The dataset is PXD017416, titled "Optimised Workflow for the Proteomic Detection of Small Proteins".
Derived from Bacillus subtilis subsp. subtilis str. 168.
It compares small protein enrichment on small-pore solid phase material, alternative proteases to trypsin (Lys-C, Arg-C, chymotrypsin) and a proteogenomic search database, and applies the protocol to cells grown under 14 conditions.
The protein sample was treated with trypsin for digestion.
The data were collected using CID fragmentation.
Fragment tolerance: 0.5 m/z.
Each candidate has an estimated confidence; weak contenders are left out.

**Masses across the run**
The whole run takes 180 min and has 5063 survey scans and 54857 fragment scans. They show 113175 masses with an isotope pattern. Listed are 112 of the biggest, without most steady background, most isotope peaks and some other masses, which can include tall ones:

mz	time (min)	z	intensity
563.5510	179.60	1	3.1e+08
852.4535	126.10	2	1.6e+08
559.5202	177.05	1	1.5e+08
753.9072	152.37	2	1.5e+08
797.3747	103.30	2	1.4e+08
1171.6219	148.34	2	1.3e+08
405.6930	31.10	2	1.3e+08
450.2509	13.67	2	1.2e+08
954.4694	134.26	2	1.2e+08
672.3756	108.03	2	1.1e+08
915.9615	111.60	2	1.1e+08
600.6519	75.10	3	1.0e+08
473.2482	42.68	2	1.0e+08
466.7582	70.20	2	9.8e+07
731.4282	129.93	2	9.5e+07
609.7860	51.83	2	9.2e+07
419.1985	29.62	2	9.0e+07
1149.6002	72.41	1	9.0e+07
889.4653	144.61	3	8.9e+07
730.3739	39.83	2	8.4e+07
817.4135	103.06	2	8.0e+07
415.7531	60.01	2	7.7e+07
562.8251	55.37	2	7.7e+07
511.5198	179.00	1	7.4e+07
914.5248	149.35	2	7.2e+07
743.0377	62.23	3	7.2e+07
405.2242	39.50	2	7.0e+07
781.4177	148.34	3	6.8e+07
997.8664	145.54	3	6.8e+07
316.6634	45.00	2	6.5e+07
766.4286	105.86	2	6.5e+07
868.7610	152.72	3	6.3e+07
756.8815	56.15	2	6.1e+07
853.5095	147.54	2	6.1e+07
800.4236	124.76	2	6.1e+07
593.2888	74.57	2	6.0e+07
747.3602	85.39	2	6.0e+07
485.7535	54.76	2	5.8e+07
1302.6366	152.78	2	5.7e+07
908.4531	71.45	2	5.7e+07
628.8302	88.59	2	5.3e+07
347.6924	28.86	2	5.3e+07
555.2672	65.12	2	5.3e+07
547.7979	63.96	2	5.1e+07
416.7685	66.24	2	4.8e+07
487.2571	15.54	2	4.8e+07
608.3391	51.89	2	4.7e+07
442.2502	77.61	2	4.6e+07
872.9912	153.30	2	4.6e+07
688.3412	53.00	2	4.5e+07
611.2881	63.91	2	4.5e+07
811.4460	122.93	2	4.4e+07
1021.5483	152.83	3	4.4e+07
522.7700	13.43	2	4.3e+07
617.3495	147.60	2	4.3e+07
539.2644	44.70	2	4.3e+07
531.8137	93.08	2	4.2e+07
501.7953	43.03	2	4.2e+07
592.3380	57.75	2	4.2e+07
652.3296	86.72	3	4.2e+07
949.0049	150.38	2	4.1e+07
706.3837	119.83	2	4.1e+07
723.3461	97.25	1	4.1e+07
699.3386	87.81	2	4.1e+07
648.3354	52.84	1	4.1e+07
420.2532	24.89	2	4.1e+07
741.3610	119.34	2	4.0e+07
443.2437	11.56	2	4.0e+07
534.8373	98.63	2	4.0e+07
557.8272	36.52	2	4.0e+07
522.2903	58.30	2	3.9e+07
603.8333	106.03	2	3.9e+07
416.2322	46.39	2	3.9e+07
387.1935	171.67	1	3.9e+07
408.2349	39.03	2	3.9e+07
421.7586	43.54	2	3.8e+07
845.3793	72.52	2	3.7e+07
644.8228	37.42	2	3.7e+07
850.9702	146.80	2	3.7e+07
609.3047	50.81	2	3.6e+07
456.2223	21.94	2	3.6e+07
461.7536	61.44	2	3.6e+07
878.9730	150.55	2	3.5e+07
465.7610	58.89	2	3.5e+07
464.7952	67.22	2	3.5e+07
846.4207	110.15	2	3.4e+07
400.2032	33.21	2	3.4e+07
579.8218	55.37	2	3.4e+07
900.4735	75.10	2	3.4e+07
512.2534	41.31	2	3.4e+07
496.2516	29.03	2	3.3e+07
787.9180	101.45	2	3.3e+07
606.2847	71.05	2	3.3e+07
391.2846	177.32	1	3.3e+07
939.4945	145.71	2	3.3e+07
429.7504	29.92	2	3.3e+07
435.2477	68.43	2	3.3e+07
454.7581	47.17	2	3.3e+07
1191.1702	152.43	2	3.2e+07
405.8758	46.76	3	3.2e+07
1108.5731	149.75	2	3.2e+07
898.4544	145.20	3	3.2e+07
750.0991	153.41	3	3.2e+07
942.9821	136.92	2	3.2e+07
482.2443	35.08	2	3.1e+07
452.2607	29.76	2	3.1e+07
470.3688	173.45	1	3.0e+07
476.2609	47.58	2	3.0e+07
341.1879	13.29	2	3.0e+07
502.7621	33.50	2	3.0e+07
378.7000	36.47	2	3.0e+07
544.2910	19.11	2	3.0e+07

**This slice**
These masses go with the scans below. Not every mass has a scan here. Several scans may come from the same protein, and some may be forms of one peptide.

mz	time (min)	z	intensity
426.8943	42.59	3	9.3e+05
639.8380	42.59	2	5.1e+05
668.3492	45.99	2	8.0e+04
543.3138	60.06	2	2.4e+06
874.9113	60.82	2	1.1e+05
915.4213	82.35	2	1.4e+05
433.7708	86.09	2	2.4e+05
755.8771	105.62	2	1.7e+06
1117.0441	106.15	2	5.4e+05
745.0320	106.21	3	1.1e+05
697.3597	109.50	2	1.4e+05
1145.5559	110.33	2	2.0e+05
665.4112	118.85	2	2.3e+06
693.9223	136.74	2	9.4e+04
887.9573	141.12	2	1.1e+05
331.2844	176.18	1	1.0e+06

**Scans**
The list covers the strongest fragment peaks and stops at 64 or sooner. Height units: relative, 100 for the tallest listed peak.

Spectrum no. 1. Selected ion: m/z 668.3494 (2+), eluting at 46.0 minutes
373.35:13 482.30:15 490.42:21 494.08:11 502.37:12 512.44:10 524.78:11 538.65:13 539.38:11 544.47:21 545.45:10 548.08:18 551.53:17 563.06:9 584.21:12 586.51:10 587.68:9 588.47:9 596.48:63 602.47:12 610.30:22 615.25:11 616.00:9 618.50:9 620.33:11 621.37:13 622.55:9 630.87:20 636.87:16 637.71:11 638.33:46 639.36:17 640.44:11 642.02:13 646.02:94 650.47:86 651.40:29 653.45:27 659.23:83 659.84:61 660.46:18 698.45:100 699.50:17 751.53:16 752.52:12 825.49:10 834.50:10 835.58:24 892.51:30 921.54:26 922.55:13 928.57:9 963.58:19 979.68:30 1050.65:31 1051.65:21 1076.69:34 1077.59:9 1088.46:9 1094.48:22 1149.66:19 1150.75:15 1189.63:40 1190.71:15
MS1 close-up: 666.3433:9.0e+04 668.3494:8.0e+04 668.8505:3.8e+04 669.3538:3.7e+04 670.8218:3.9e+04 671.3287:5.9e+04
Ranked matches:
#1 [Carbamidomethyl]-SPDSGHPVELIK, 75%
From: Methionine--tRNA ligase (metG, P37465), if the peptide is right
Interpreted peaks: 373.35 (y3+), 502.37 (y4+), 698.45 (y6+), 835.58 (y7+), 892.51 (y8+), 979.68 (y9+), 490.42 (y9++), 1094.48 (y10+), 548.08 (y10++), 596.48 (y11++), 638.33 (b6+), 834.50 (b8+), 963.58 (b9+), 1076.69 (b10+), 1189.63 (b11+), 620.33 (b6-H2O+), 659.23 (precursor-H2O++), 639.36 (b6+ isotope), 699.50 (y6+ isotope), 1077.59 (b10+ isotope), 1190.71 (b11+ isotope)

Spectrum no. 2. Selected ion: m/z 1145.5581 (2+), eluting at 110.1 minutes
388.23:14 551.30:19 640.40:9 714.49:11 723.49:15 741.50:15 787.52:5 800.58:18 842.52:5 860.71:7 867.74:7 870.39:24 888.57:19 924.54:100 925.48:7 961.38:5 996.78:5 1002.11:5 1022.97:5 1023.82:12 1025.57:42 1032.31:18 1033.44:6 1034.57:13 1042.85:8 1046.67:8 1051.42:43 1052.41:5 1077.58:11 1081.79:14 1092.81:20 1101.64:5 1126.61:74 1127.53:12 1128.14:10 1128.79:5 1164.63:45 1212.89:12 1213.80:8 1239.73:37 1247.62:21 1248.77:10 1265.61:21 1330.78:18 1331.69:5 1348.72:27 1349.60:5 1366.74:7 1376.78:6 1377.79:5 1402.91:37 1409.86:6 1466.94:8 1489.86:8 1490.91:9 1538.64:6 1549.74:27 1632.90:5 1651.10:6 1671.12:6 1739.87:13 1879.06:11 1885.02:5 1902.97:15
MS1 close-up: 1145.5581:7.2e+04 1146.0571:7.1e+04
Ranked matches:
#1 [Carbamidomethyl]-PQENNTFYITTPIYYPSGK, 60%
From: Methionine--tRNA ligase (metG, P37465), if the peptide is right
Interpreted peaks: 388.23 (y4+), 551.30 (y5+), 714.49 (y6+), 924.54 (y8+), 1025.57 (y9+), 1126.61 (y10+), 1239.73 (y11+), 1402.91 (y12+), 1549.74 (y13+), 1879.06 (y16+), 640.40 (b5+), 741.50 (b6+), 888.57 (b7+), 1051.42 (b8+), 1164.63 (b9+), 1265.61 (b10+), 1366.74 (b11+), 1739.87 (b14+), 1902.97 (b15+), 1632.90 (y14-H2O+), 723.49 (b6-H2O+), 870.39 (b7-H2O+), 1034.57 (b8-NH3+), 1247.62 (b10-H2O+), 1348.72 (b11-H2O+), 1885.02 (b15-H2O+), 925.48 (y8+ isotope), 1052.41 (b8+ isotope), 1127.53 (y10+ isotope), 1248.77 (b10-H2O+ isotope)

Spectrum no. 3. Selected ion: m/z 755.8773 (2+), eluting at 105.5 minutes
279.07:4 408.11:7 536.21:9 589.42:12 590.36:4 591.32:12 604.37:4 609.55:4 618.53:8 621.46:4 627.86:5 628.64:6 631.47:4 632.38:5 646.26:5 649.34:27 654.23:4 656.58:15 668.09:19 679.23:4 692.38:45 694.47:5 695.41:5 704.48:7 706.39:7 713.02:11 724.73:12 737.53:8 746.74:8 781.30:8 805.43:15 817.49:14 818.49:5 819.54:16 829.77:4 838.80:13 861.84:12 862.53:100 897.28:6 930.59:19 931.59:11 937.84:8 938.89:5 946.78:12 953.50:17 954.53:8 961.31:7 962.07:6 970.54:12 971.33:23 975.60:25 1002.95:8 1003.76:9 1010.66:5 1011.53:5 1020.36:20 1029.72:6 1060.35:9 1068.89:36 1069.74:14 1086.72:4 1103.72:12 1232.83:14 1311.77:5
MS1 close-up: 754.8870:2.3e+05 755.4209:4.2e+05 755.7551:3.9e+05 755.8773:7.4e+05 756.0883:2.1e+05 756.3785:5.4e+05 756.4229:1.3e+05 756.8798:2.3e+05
Ranked matches:
#1 MFEQLGITDESLK, 99%
From: Methionine--tRNA ligase (metG, P37465)
Interpreted peaks: 591.32 (y5+), 692.38 (y6+), 805.43 (y7+), 862.53 (y8+), 975.60 (y9+), 1103.72 (y10+), 1232.83 (y11+), 279.07 (b2+), 408.11 (b3+), 536.21 (b4+), 649.34 (b5+), 706.39 (b6+), 819.54 (b7+), 1086.72 (y10-NH3+), 631.47 (b5-H2O+), 632.38 (b5-NH3+), 621.46 (a5+), 746.74 (precursor-H2O++)

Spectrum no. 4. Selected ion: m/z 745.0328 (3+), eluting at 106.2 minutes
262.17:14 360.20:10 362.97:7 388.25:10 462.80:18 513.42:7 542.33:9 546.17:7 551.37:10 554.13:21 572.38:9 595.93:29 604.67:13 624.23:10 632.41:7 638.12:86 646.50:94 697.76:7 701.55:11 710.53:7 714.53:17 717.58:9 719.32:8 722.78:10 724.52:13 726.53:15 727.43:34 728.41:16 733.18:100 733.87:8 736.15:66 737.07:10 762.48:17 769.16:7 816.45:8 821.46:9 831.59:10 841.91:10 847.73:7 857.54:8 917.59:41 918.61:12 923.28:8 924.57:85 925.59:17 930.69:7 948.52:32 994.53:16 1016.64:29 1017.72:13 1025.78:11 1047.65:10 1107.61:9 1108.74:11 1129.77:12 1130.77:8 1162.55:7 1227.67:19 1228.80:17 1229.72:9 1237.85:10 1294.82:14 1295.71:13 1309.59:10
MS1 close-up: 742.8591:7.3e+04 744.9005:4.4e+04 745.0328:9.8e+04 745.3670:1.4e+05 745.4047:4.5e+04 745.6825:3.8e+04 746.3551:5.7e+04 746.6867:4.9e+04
Ranked matches:
#1 PQENNTFYITTPIYYPSGK, 90%
From: Methionine--tRNA ligase (metG, P37465)
Interpreted peaks: 388.25 (y4+), 551.37 (y5+), 714.53 (y6+), 924.57 (y8+), 462.80 (y8++), 1025.78 (y9+), 513.42 (y9++), 831.59 (b7+), 994.53 (b8+), 1107.61 (b9+), 1309.59 (b11+), 841.91 (b14++), 595.93 (b10-H2O++), 646.50 (b11-H2O++), 925.59 (y8+ isotope)

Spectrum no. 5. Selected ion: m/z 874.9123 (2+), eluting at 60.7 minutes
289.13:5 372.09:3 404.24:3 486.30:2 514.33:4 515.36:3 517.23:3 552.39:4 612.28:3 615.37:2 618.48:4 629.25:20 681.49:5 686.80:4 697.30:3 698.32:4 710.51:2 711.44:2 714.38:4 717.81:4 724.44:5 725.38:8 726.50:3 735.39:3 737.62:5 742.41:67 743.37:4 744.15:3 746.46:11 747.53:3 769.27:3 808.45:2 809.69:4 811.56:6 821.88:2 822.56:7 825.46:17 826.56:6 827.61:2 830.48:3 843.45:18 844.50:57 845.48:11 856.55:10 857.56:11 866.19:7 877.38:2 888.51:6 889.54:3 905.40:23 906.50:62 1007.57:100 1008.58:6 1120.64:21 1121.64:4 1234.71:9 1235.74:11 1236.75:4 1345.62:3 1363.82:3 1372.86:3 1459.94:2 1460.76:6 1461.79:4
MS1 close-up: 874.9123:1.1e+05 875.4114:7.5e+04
Ranked matches:
#1 [Carbamidomethyl]-AEQENITPQEYVDR, 65%
#2 AE[Carbamidomethyl]QENITPQEYVDR, 5%
The site of the modification is ambiguous.
From: Methionine--tRNA ligase (metG, P37465), if the peptide is right
Interpreted peaks (top candidate): 552.39 (y4+), 681.49 (y5+), 906.50 (y7+), 1007.57 (y8+), 1120.64 (y9+), 1234.71 (y10+), 1363.82 (y11+), 746.46 (y12++), 629.25 (b5+), 742.41 (b6+), 843.45 (b7+), 888.51 (y7-H2O+), 1345.62 (y11-H2O+), 612.28 (b5-NH3+), 724.44 (b6-H2O+), 725.38 (b6-NH3+), 825.46 (b7-H2O+), 714.38 (a6+), 726.50 (b6-NH3+ isotope), 743.37 (b6+ isotope), 1008.58 (y8+ isotope), 1121.64 (y9+ isotope)

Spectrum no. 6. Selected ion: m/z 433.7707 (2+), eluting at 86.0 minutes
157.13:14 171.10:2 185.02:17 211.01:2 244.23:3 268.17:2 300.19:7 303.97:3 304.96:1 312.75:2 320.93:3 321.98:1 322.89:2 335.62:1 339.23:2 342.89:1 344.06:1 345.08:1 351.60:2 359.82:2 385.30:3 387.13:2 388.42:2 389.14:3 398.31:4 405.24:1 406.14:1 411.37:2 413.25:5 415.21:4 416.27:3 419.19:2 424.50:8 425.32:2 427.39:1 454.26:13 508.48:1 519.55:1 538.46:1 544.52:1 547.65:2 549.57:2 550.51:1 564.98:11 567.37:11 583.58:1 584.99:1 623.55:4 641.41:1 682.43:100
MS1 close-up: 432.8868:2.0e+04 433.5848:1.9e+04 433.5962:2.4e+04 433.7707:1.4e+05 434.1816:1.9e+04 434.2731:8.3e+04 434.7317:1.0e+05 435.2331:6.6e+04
Ranked matches:
#1 ALDLPLPK, 99%
From: Methionine--tRNA ligase (metG, P37465)
Interpreted peaks: 244.23 (y2+), 454.26 (y4+), 567.37 (y5+), 682.43 (y6+), 398.31 (y7++), 185.02 (b2+), 300.19 (b3+), 413.25 (b4+), 623.55 (b6+), 157.13 (a2+), 385.30 (a4+), 424.50 (precursor-H2O++)

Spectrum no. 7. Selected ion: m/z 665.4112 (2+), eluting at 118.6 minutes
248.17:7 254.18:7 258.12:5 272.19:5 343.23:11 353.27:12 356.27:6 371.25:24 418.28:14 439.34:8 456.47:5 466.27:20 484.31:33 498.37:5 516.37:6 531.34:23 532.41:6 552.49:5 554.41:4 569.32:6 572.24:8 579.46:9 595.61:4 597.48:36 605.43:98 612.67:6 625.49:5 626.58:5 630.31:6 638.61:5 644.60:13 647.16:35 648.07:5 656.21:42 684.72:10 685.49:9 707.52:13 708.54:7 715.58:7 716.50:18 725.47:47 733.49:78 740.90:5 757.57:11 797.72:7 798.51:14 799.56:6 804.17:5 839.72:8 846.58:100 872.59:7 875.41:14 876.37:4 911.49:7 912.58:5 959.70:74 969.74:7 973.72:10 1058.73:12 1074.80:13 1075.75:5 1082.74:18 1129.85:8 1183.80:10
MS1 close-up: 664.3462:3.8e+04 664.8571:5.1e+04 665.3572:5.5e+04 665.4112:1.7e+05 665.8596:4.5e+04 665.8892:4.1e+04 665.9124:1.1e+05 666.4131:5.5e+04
Ranked matches:
#1 ISAVLLQPFLTK, 99%
From: Methionine--tRNA ligase (metG, P37465)
Interpreted peaks: 248.17 (y2+), 605.43 (y5+), 733.49 (y6+), 846.58 (y7+), 959.70 (y8+), 1058.73 (y9+), 1129.85 (y10+), 272.19 (b3+), 371.25 (b4+), 484.31 (b5+), 597.48 (b6+), 725.47 (b7+), 969.74 (b9+), 1082.74 (b10+), 1183.80 (b11+), 715.58 (y6-H2O+), 716.50 (y6-NH3+), 254.18 (b3-H2O+), 353.27 (b4-H2O+), 466.27 (b5-H2O+), 579.46 (b6-H2O+), 707.52 (b7-H2O+), 456.47 (a5+), 343.23 (a4+ or y3-H2O+), 656.21 (precursor-H2O++)

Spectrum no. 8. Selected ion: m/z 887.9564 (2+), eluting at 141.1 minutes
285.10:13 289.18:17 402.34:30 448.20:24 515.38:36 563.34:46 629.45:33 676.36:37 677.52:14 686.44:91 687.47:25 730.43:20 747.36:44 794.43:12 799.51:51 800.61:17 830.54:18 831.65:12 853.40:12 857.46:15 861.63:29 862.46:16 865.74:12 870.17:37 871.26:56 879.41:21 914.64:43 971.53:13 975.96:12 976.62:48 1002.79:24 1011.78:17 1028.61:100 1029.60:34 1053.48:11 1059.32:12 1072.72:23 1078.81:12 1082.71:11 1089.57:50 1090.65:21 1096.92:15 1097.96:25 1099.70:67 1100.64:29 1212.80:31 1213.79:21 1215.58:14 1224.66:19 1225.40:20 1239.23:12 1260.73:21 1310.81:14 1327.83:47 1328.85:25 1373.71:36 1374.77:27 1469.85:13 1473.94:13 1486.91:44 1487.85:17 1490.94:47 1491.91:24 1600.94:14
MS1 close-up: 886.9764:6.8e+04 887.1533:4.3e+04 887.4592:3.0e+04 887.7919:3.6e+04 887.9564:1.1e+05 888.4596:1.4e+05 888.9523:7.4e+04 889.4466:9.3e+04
Ranked matches:
#1 [Carbamidomethyl]-INYDLANDLGNLLNR, 75%
From: Methionine--tRNA ligase (metG, P37465), if the peptide is right
Interpreted peaks: 289.18 (y2+), 402.34 (y3+), 515.38 (y4+), 629.45 (y5+), 686.44 (y6+), 799.51 (y7+), 914.64 (y8+), 1028.61 (y9+), 1099.70 (y10+), 1212.80 (y11+), 1327.83 (y12+), 1490.94 (y13+), 448.20 (b3+), 563.34 (b4+), 676.36 (b5+), 747.36 (b6+), 861.63 (b7+), 976.62 (b8+), 1089.57 (b9+), 1260.73 (b11+), 1373.71 (b12+), 1486.91 (b13+), 1600.94 (b14+), 1082.71 (y10-NH3+), 1310.81 (y12-NH3+), 730.43 (b6-NH3+), 1469.85 (b13-NH3+), 677.52 (b5+ isotope), 687.47 (y6+ isotope), 800.61 (y7+ isotope), 862.46 (b7+ isotope), 1029.60 (y9+ isotope), 1090.65 (b9+ isotope), 1100.64 (y10+ isotope), 1213.79 (y11+ isotope), 1328.85 (y12+ isotope), 1374.77 (b12+ isotope), 1487.85 (b13+ isotope), 1491.91 (y13+ isotope)

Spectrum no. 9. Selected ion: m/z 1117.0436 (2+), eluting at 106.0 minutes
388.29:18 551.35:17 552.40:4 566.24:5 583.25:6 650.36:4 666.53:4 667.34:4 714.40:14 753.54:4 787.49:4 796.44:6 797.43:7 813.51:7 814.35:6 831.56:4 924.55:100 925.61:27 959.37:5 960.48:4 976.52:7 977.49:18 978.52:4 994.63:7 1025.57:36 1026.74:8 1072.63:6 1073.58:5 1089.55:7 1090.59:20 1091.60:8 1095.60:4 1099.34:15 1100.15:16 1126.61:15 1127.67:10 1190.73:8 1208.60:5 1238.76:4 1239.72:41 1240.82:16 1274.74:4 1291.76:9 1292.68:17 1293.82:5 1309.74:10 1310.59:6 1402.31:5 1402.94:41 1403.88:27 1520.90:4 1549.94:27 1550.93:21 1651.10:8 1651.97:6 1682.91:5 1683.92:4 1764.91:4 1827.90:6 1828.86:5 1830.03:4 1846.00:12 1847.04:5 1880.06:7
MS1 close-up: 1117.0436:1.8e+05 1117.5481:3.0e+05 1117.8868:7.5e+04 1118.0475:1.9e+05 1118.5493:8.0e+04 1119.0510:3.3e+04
Same neutral mass as scan 4, at another charge and at about the same time. The peaks in common include scan 4's b7+, b8+, b11+, y4+, y5+, y6+, y8+ and y9+.
Ranked matches:
#1 PQENNTFYITTPIYYPSGK, 99%
From: Methionine--tRNA ligase (metG, P37465)
Interpreted peaks: 388.29 (y4+), 551.35 (y5+), 714.40 (y6+), 924.55 (y8+), 1025.57 (y9+), 1126.61 (y10+), 1239.72 (y11+), 1402.94 (y12+), 1549.94 (y13+), 1764.91 (y15+), 583.25 (b5+), 831.56 (b7+), 994.63 (b8+), 1208.60 (b10+), 1309.74 (b11+), 1682.91 (b14+), 1846.00 (b15+), 566.24 (b5-NH3+), 667.34 (b6-NH3+), 813.51 (b7-H2O+), 976.52 (b8-H2O+), 977.49 (b8-NH3+), 1089.55 (b9-H2O+), 1090.59 (b9-NH3+), 1190.73 (b10-H2O+), 1291.76 (b11-H2O+), 1292.68 (b11-NH3+), 1827.90 (b15-H2O+), 552.40 (y5+ isotope), 925.61 (y8+ isotope), 978.52 (b8-NH3+ isotope), 1026.74 (y9+ isotope), 1091.60 (b9-NH3+ isotope), 1127.67 (y10+ isotope), 1240.82 (y11+ isotope), 1293.82 (b11-NH3+ isotope), 1310.59 (b11+ isotope), 1403.88 (y12+ isotope), 1550.93 (y13+ isotope), 1683.92 (b14+ isotope), 1847.04 (b15+ isotope)

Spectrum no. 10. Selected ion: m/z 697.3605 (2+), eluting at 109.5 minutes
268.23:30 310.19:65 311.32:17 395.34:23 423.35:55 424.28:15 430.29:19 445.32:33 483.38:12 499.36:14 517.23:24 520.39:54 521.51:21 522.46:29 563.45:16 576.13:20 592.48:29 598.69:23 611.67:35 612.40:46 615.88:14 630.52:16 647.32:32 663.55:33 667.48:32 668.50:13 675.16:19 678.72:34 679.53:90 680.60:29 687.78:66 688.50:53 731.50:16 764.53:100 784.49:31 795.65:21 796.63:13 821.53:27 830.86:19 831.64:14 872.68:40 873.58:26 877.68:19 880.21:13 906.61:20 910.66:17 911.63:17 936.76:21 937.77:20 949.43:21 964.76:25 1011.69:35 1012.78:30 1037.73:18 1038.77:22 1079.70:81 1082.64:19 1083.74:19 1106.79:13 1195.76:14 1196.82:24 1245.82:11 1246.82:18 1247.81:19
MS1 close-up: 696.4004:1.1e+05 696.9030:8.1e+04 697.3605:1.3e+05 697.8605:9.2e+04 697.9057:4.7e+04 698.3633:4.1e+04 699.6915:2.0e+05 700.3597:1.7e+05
Ranked matches:
#1 [Carbamidomethyl]-AWDSITAFGQLK, 70%
From: Methionine--tRNA ligase (metG, P37465), if the peptide is right
Interpreted peaks: 445.32 (y4+), 592.48 (y5+), 663.55 (y6+), 764.53 (y7+), 877.68 (y8+), 964.76 (y9+), 1079.70 (y10+), 430.29 (b3+), 517.23 (b4+), 630.52 (b5+), 731.50 (b6+), 949.43 (b8+), 1247.81 (b11+), 499.36 (b4-H2O+), 612.40 (b5-H2O+), 784.49 (b7-H2O+), 688.50 (precursor-H2O++)

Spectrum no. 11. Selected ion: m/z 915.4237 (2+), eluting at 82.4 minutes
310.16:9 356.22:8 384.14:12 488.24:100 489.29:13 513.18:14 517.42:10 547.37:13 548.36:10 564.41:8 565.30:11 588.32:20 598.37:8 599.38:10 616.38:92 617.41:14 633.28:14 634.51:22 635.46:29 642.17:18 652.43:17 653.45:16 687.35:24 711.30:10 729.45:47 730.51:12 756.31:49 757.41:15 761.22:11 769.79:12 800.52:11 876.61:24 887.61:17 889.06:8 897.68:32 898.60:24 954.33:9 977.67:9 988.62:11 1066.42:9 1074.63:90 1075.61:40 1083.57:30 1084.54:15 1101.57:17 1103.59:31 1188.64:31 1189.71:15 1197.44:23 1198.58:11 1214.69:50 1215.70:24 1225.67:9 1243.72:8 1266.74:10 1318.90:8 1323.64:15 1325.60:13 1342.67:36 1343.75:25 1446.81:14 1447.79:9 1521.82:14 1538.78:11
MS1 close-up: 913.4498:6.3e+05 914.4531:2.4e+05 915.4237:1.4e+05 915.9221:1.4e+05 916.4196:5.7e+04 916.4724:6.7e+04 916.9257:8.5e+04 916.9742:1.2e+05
Ranked matches:
#1 [Carbamidomethyl]-YYEENPTFIQPESR, 75%
From: Methionine--tRNA ligase (metG, P37465), if the peptide is right
Interpreted peaks: 488.24 (y4+), 616.38 (y5+), 729.45 (y6+), 876.61 (y7+), 977.67 (y8+), 1074.63 (y9+), 1188.64 (y10+), 1446.81 (y12+), 384.14 (b2+), 513.18 (b3+), 642.17 (b4+), 756.31 (b5+), 954.33 (b7+), 1101.57 (b8+), 1214.69 (b9+), 1342.67 (b10+), 598.37 (y5-H2O+), 599.38 (y5-NH3+), 1083.57 (b8-H2O+), 1325.60 (b10-NH3+), 356.22 (a2+), 489.29 (y4+ isotope), 617.41 (y5+ isotope), 730.51 (y6+ isotope), 757.41 (b5+ isotope), 1075.61 (y9+ isotope), 1189.71 (y10+ isotope), 1215.70 (b9+ isotope), 1343.75 (b10+ isotope), 1447.79 (y12+ isotope)

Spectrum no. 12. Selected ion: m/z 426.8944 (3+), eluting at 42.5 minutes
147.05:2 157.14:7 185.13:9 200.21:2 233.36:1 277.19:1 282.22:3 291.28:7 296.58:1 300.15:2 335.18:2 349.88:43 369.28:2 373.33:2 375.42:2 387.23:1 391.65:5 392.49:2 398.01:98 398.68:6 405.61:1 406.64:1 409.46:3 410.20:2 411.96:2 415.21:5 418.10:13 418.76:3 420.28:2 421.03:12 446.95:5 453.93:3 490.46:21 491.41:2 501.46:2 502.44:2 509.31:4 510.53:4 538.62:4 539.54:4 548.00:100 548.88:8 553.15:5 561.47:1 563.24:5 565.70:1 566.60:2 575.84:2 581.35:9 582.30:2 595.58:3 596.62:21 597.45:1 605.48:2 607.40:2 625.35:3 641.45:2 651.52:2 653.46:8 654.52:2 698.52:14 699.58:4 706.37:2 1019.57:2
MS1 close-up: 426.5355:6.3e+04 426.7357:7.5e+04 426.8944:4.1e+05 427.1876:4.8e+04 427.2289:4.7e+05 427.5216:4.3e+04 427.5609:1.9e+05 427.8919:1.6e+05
Ranked matches:
#1 SPDSGHPVELIK, 99%
From: Methionine--tRNA ligase (metG, P37465)
Interpreted peaks: 147.05 (y1+), 698.52 (y6+), 349.88 (y6++), 418.10 (y7++), 446.95 (y8++), 490.46 (y9++), 548.00 (y10++), 596.62 (y11++), 398.01 (y11+++), 185.13 (b2+), 300.15 (b3+), 581.35 (b6+), 291.28 (b6++), 453.93 (b9++), 1019.57 (b10+), 510.53 (b10++), 563.24 (b6-H2O+), 501.46 (b10-H2O++), 157.14 (a2+), 421.03 (precursor-H2O+++), 582.30 (b6+ isotope), 699.58 (y6+ isotope)

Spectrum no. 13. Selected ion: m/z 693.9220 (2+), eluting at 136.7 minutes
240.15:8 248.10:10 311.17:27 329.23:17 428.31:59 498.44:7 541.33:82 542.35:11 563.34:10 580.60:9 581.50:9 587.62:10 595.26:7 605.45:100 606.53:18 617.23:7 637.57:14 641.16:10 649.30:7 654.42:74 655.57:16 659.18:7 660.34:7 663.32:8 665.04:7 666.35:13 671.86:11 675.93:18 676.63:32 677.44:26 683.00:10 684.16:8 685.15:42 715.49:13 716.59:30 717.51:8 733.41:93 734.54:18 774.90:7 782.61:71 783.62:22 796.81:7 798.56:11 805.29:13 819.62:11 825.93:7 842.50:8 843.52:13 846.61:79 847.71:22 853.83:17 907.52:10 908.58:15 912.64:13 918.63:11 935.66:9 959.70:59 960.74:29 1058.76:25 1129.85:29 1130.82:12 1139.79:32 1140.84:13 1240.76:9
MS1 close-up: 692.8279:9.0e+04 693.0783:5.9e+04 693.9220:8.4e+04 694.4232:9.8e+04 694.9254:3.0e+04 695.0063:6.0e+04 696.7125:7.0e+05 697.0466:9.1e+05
Against scan 7, this peptide measures about 57.02 Da heavier. Recurring here: that scan's y2+, y5+, y6+, y7+, y8+, y9+ and y10+. Shifted by that mass: scan 7's b3+ to 329.23, b4+ to 428.31, b5+ to 541.33, b6+ to 654.42, b7+ to 782.61.
Ranked matches:
#1 [Carbamidomethyl]-ISAVLLQPFLTK, 75%
From: Methionine--tRNA ligase (metG, P37465), if the peptide is right
Interpreted peaks: 248.10 (y2+), 605.45 (y5+), 733.41 (y6+), 846.61 (y7+), 959.70 (y8+), 1058.76 (y9+), 1129.85 (y10+), 329.23 (b3+), 428.31 (b4+), 541.33 (b5+), 654.42 (b6+), 782.61 (b7+), 1139.79 (b10+), 1240.76 (b11+), 715.49 (y6-H2O+), 240.15 (b2-H2O+), 311.17 (b3-H2O+), 685.15 (precursor-H2O++), 542.35 (b5+ isotope), 606.53 (y5+ isotope), 655.57 (b6+ isotope), 734.54 (y6+ isotope), 783.62 (b7+ isotope), 847.71 (y7+ isotope), 960.74 (y8+ isotope), 1130.82 (y10+ isotope), 1140.84 (b10+ isotope)

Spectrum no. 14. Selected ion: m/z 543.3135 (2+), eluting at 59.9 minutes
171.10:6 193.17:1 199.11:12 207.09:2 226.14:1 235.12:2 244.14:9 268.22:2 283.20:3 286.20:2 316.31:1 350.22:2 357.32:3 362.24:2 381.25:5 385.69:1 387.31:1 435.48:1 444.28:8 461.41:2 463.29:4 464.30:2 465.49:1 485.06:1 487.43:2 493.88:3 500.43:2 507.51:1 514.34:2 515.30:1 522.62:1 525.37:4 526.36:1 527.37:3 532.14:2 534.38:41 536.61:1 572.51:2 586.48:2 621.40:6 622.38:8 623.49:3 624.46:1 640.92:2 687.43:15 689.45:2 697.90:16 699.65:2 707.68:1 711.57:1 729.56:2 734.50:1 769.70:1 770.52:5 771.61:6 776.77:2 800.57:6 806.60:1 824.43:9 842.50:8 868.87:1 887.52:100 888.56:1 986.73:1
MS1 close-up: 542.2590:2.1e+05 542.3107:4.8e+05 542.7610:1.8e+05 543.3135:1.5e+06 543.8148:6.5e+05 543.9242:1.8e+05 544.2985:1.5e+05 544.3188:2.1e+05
Ranked matches:
#1 VVSIDQSLPK, 99%
From: Methionine--tRNA ligase (metG, P37465)
Interpreted peaks: 244.14 (y2+), 357.32 (y3+), 444.28 (y4+), 687.43 (y6+), 800.57 (y7+), 887.52 (y8+), 493.88 (y9++), 199.11 (b2+), 842.50 (b8+), 381.25 (b4-H2O+), 824.43 (b8-H2O+), 171.10 (a2+), 534.38 (precursor-H2O++), 888.56 (y8+ isotope)

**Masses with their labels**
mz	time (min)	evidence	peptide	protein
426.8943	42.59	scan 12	SPDSGHPVELIK	metG
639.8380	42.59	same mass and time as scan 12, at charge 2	SPDSGHPVELIK	metG
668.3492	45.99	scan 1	[Carbamidomethyl]-SPDSGHPVELIK (uncertain)	metG, if the peptide is right
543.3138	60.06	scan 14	VVSIDQSLPK	metG
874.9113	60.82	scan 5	[Carbamidomethyl]-AEQENITPQEYVDR (uncertain)	metG, if the peptide is right
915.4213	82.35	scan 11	[Carbamidomethyl]-YYEENPTFIQPESR (uncertain)	metG, if the peptide is right
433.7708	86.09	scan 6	ALDLPLPK	metG
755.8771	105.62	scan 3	MFEQLGITDESLK	metG
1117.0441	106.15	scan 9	PQENNTFYITTPIYYPSGK	metG
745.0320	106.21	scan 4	PQENNTFYITTPIYYPSGK	metG
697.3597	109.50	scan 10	[Carbamidomethyl]-AWDSITAFGQLK (uncertain)	metG, if the peptide is right
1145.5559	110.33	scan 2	[Carbamidomethyl]-PQENNTFYITTPIYYPSGK (uncertain)	metG, if the peptide is right
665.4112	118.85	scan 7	ISAVLLQPFLTK	metG
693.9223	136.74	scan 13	[Carbamidomethyl]-ISAVLLQPFLTK (uncertain)	metG, if the peptide is right
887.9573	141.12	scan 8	[Carbamidomethyl]-INYDLANDLGNLLNR (uncertain)	metG, if the peptide is right
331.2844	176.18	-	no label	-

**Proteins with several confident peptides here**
- Scans 3, 4, 6, 7, 9, 12 and 14: 6 peptides of Methionine--tRNA ligase (metG, P37465). These scans cover residues 2-20, 158-169, 290-297, 469-480, 485-497 and 650-659 of its 664 residues. Scans 1, 2, 5, 8, 10, 11 and 13 may belong here too.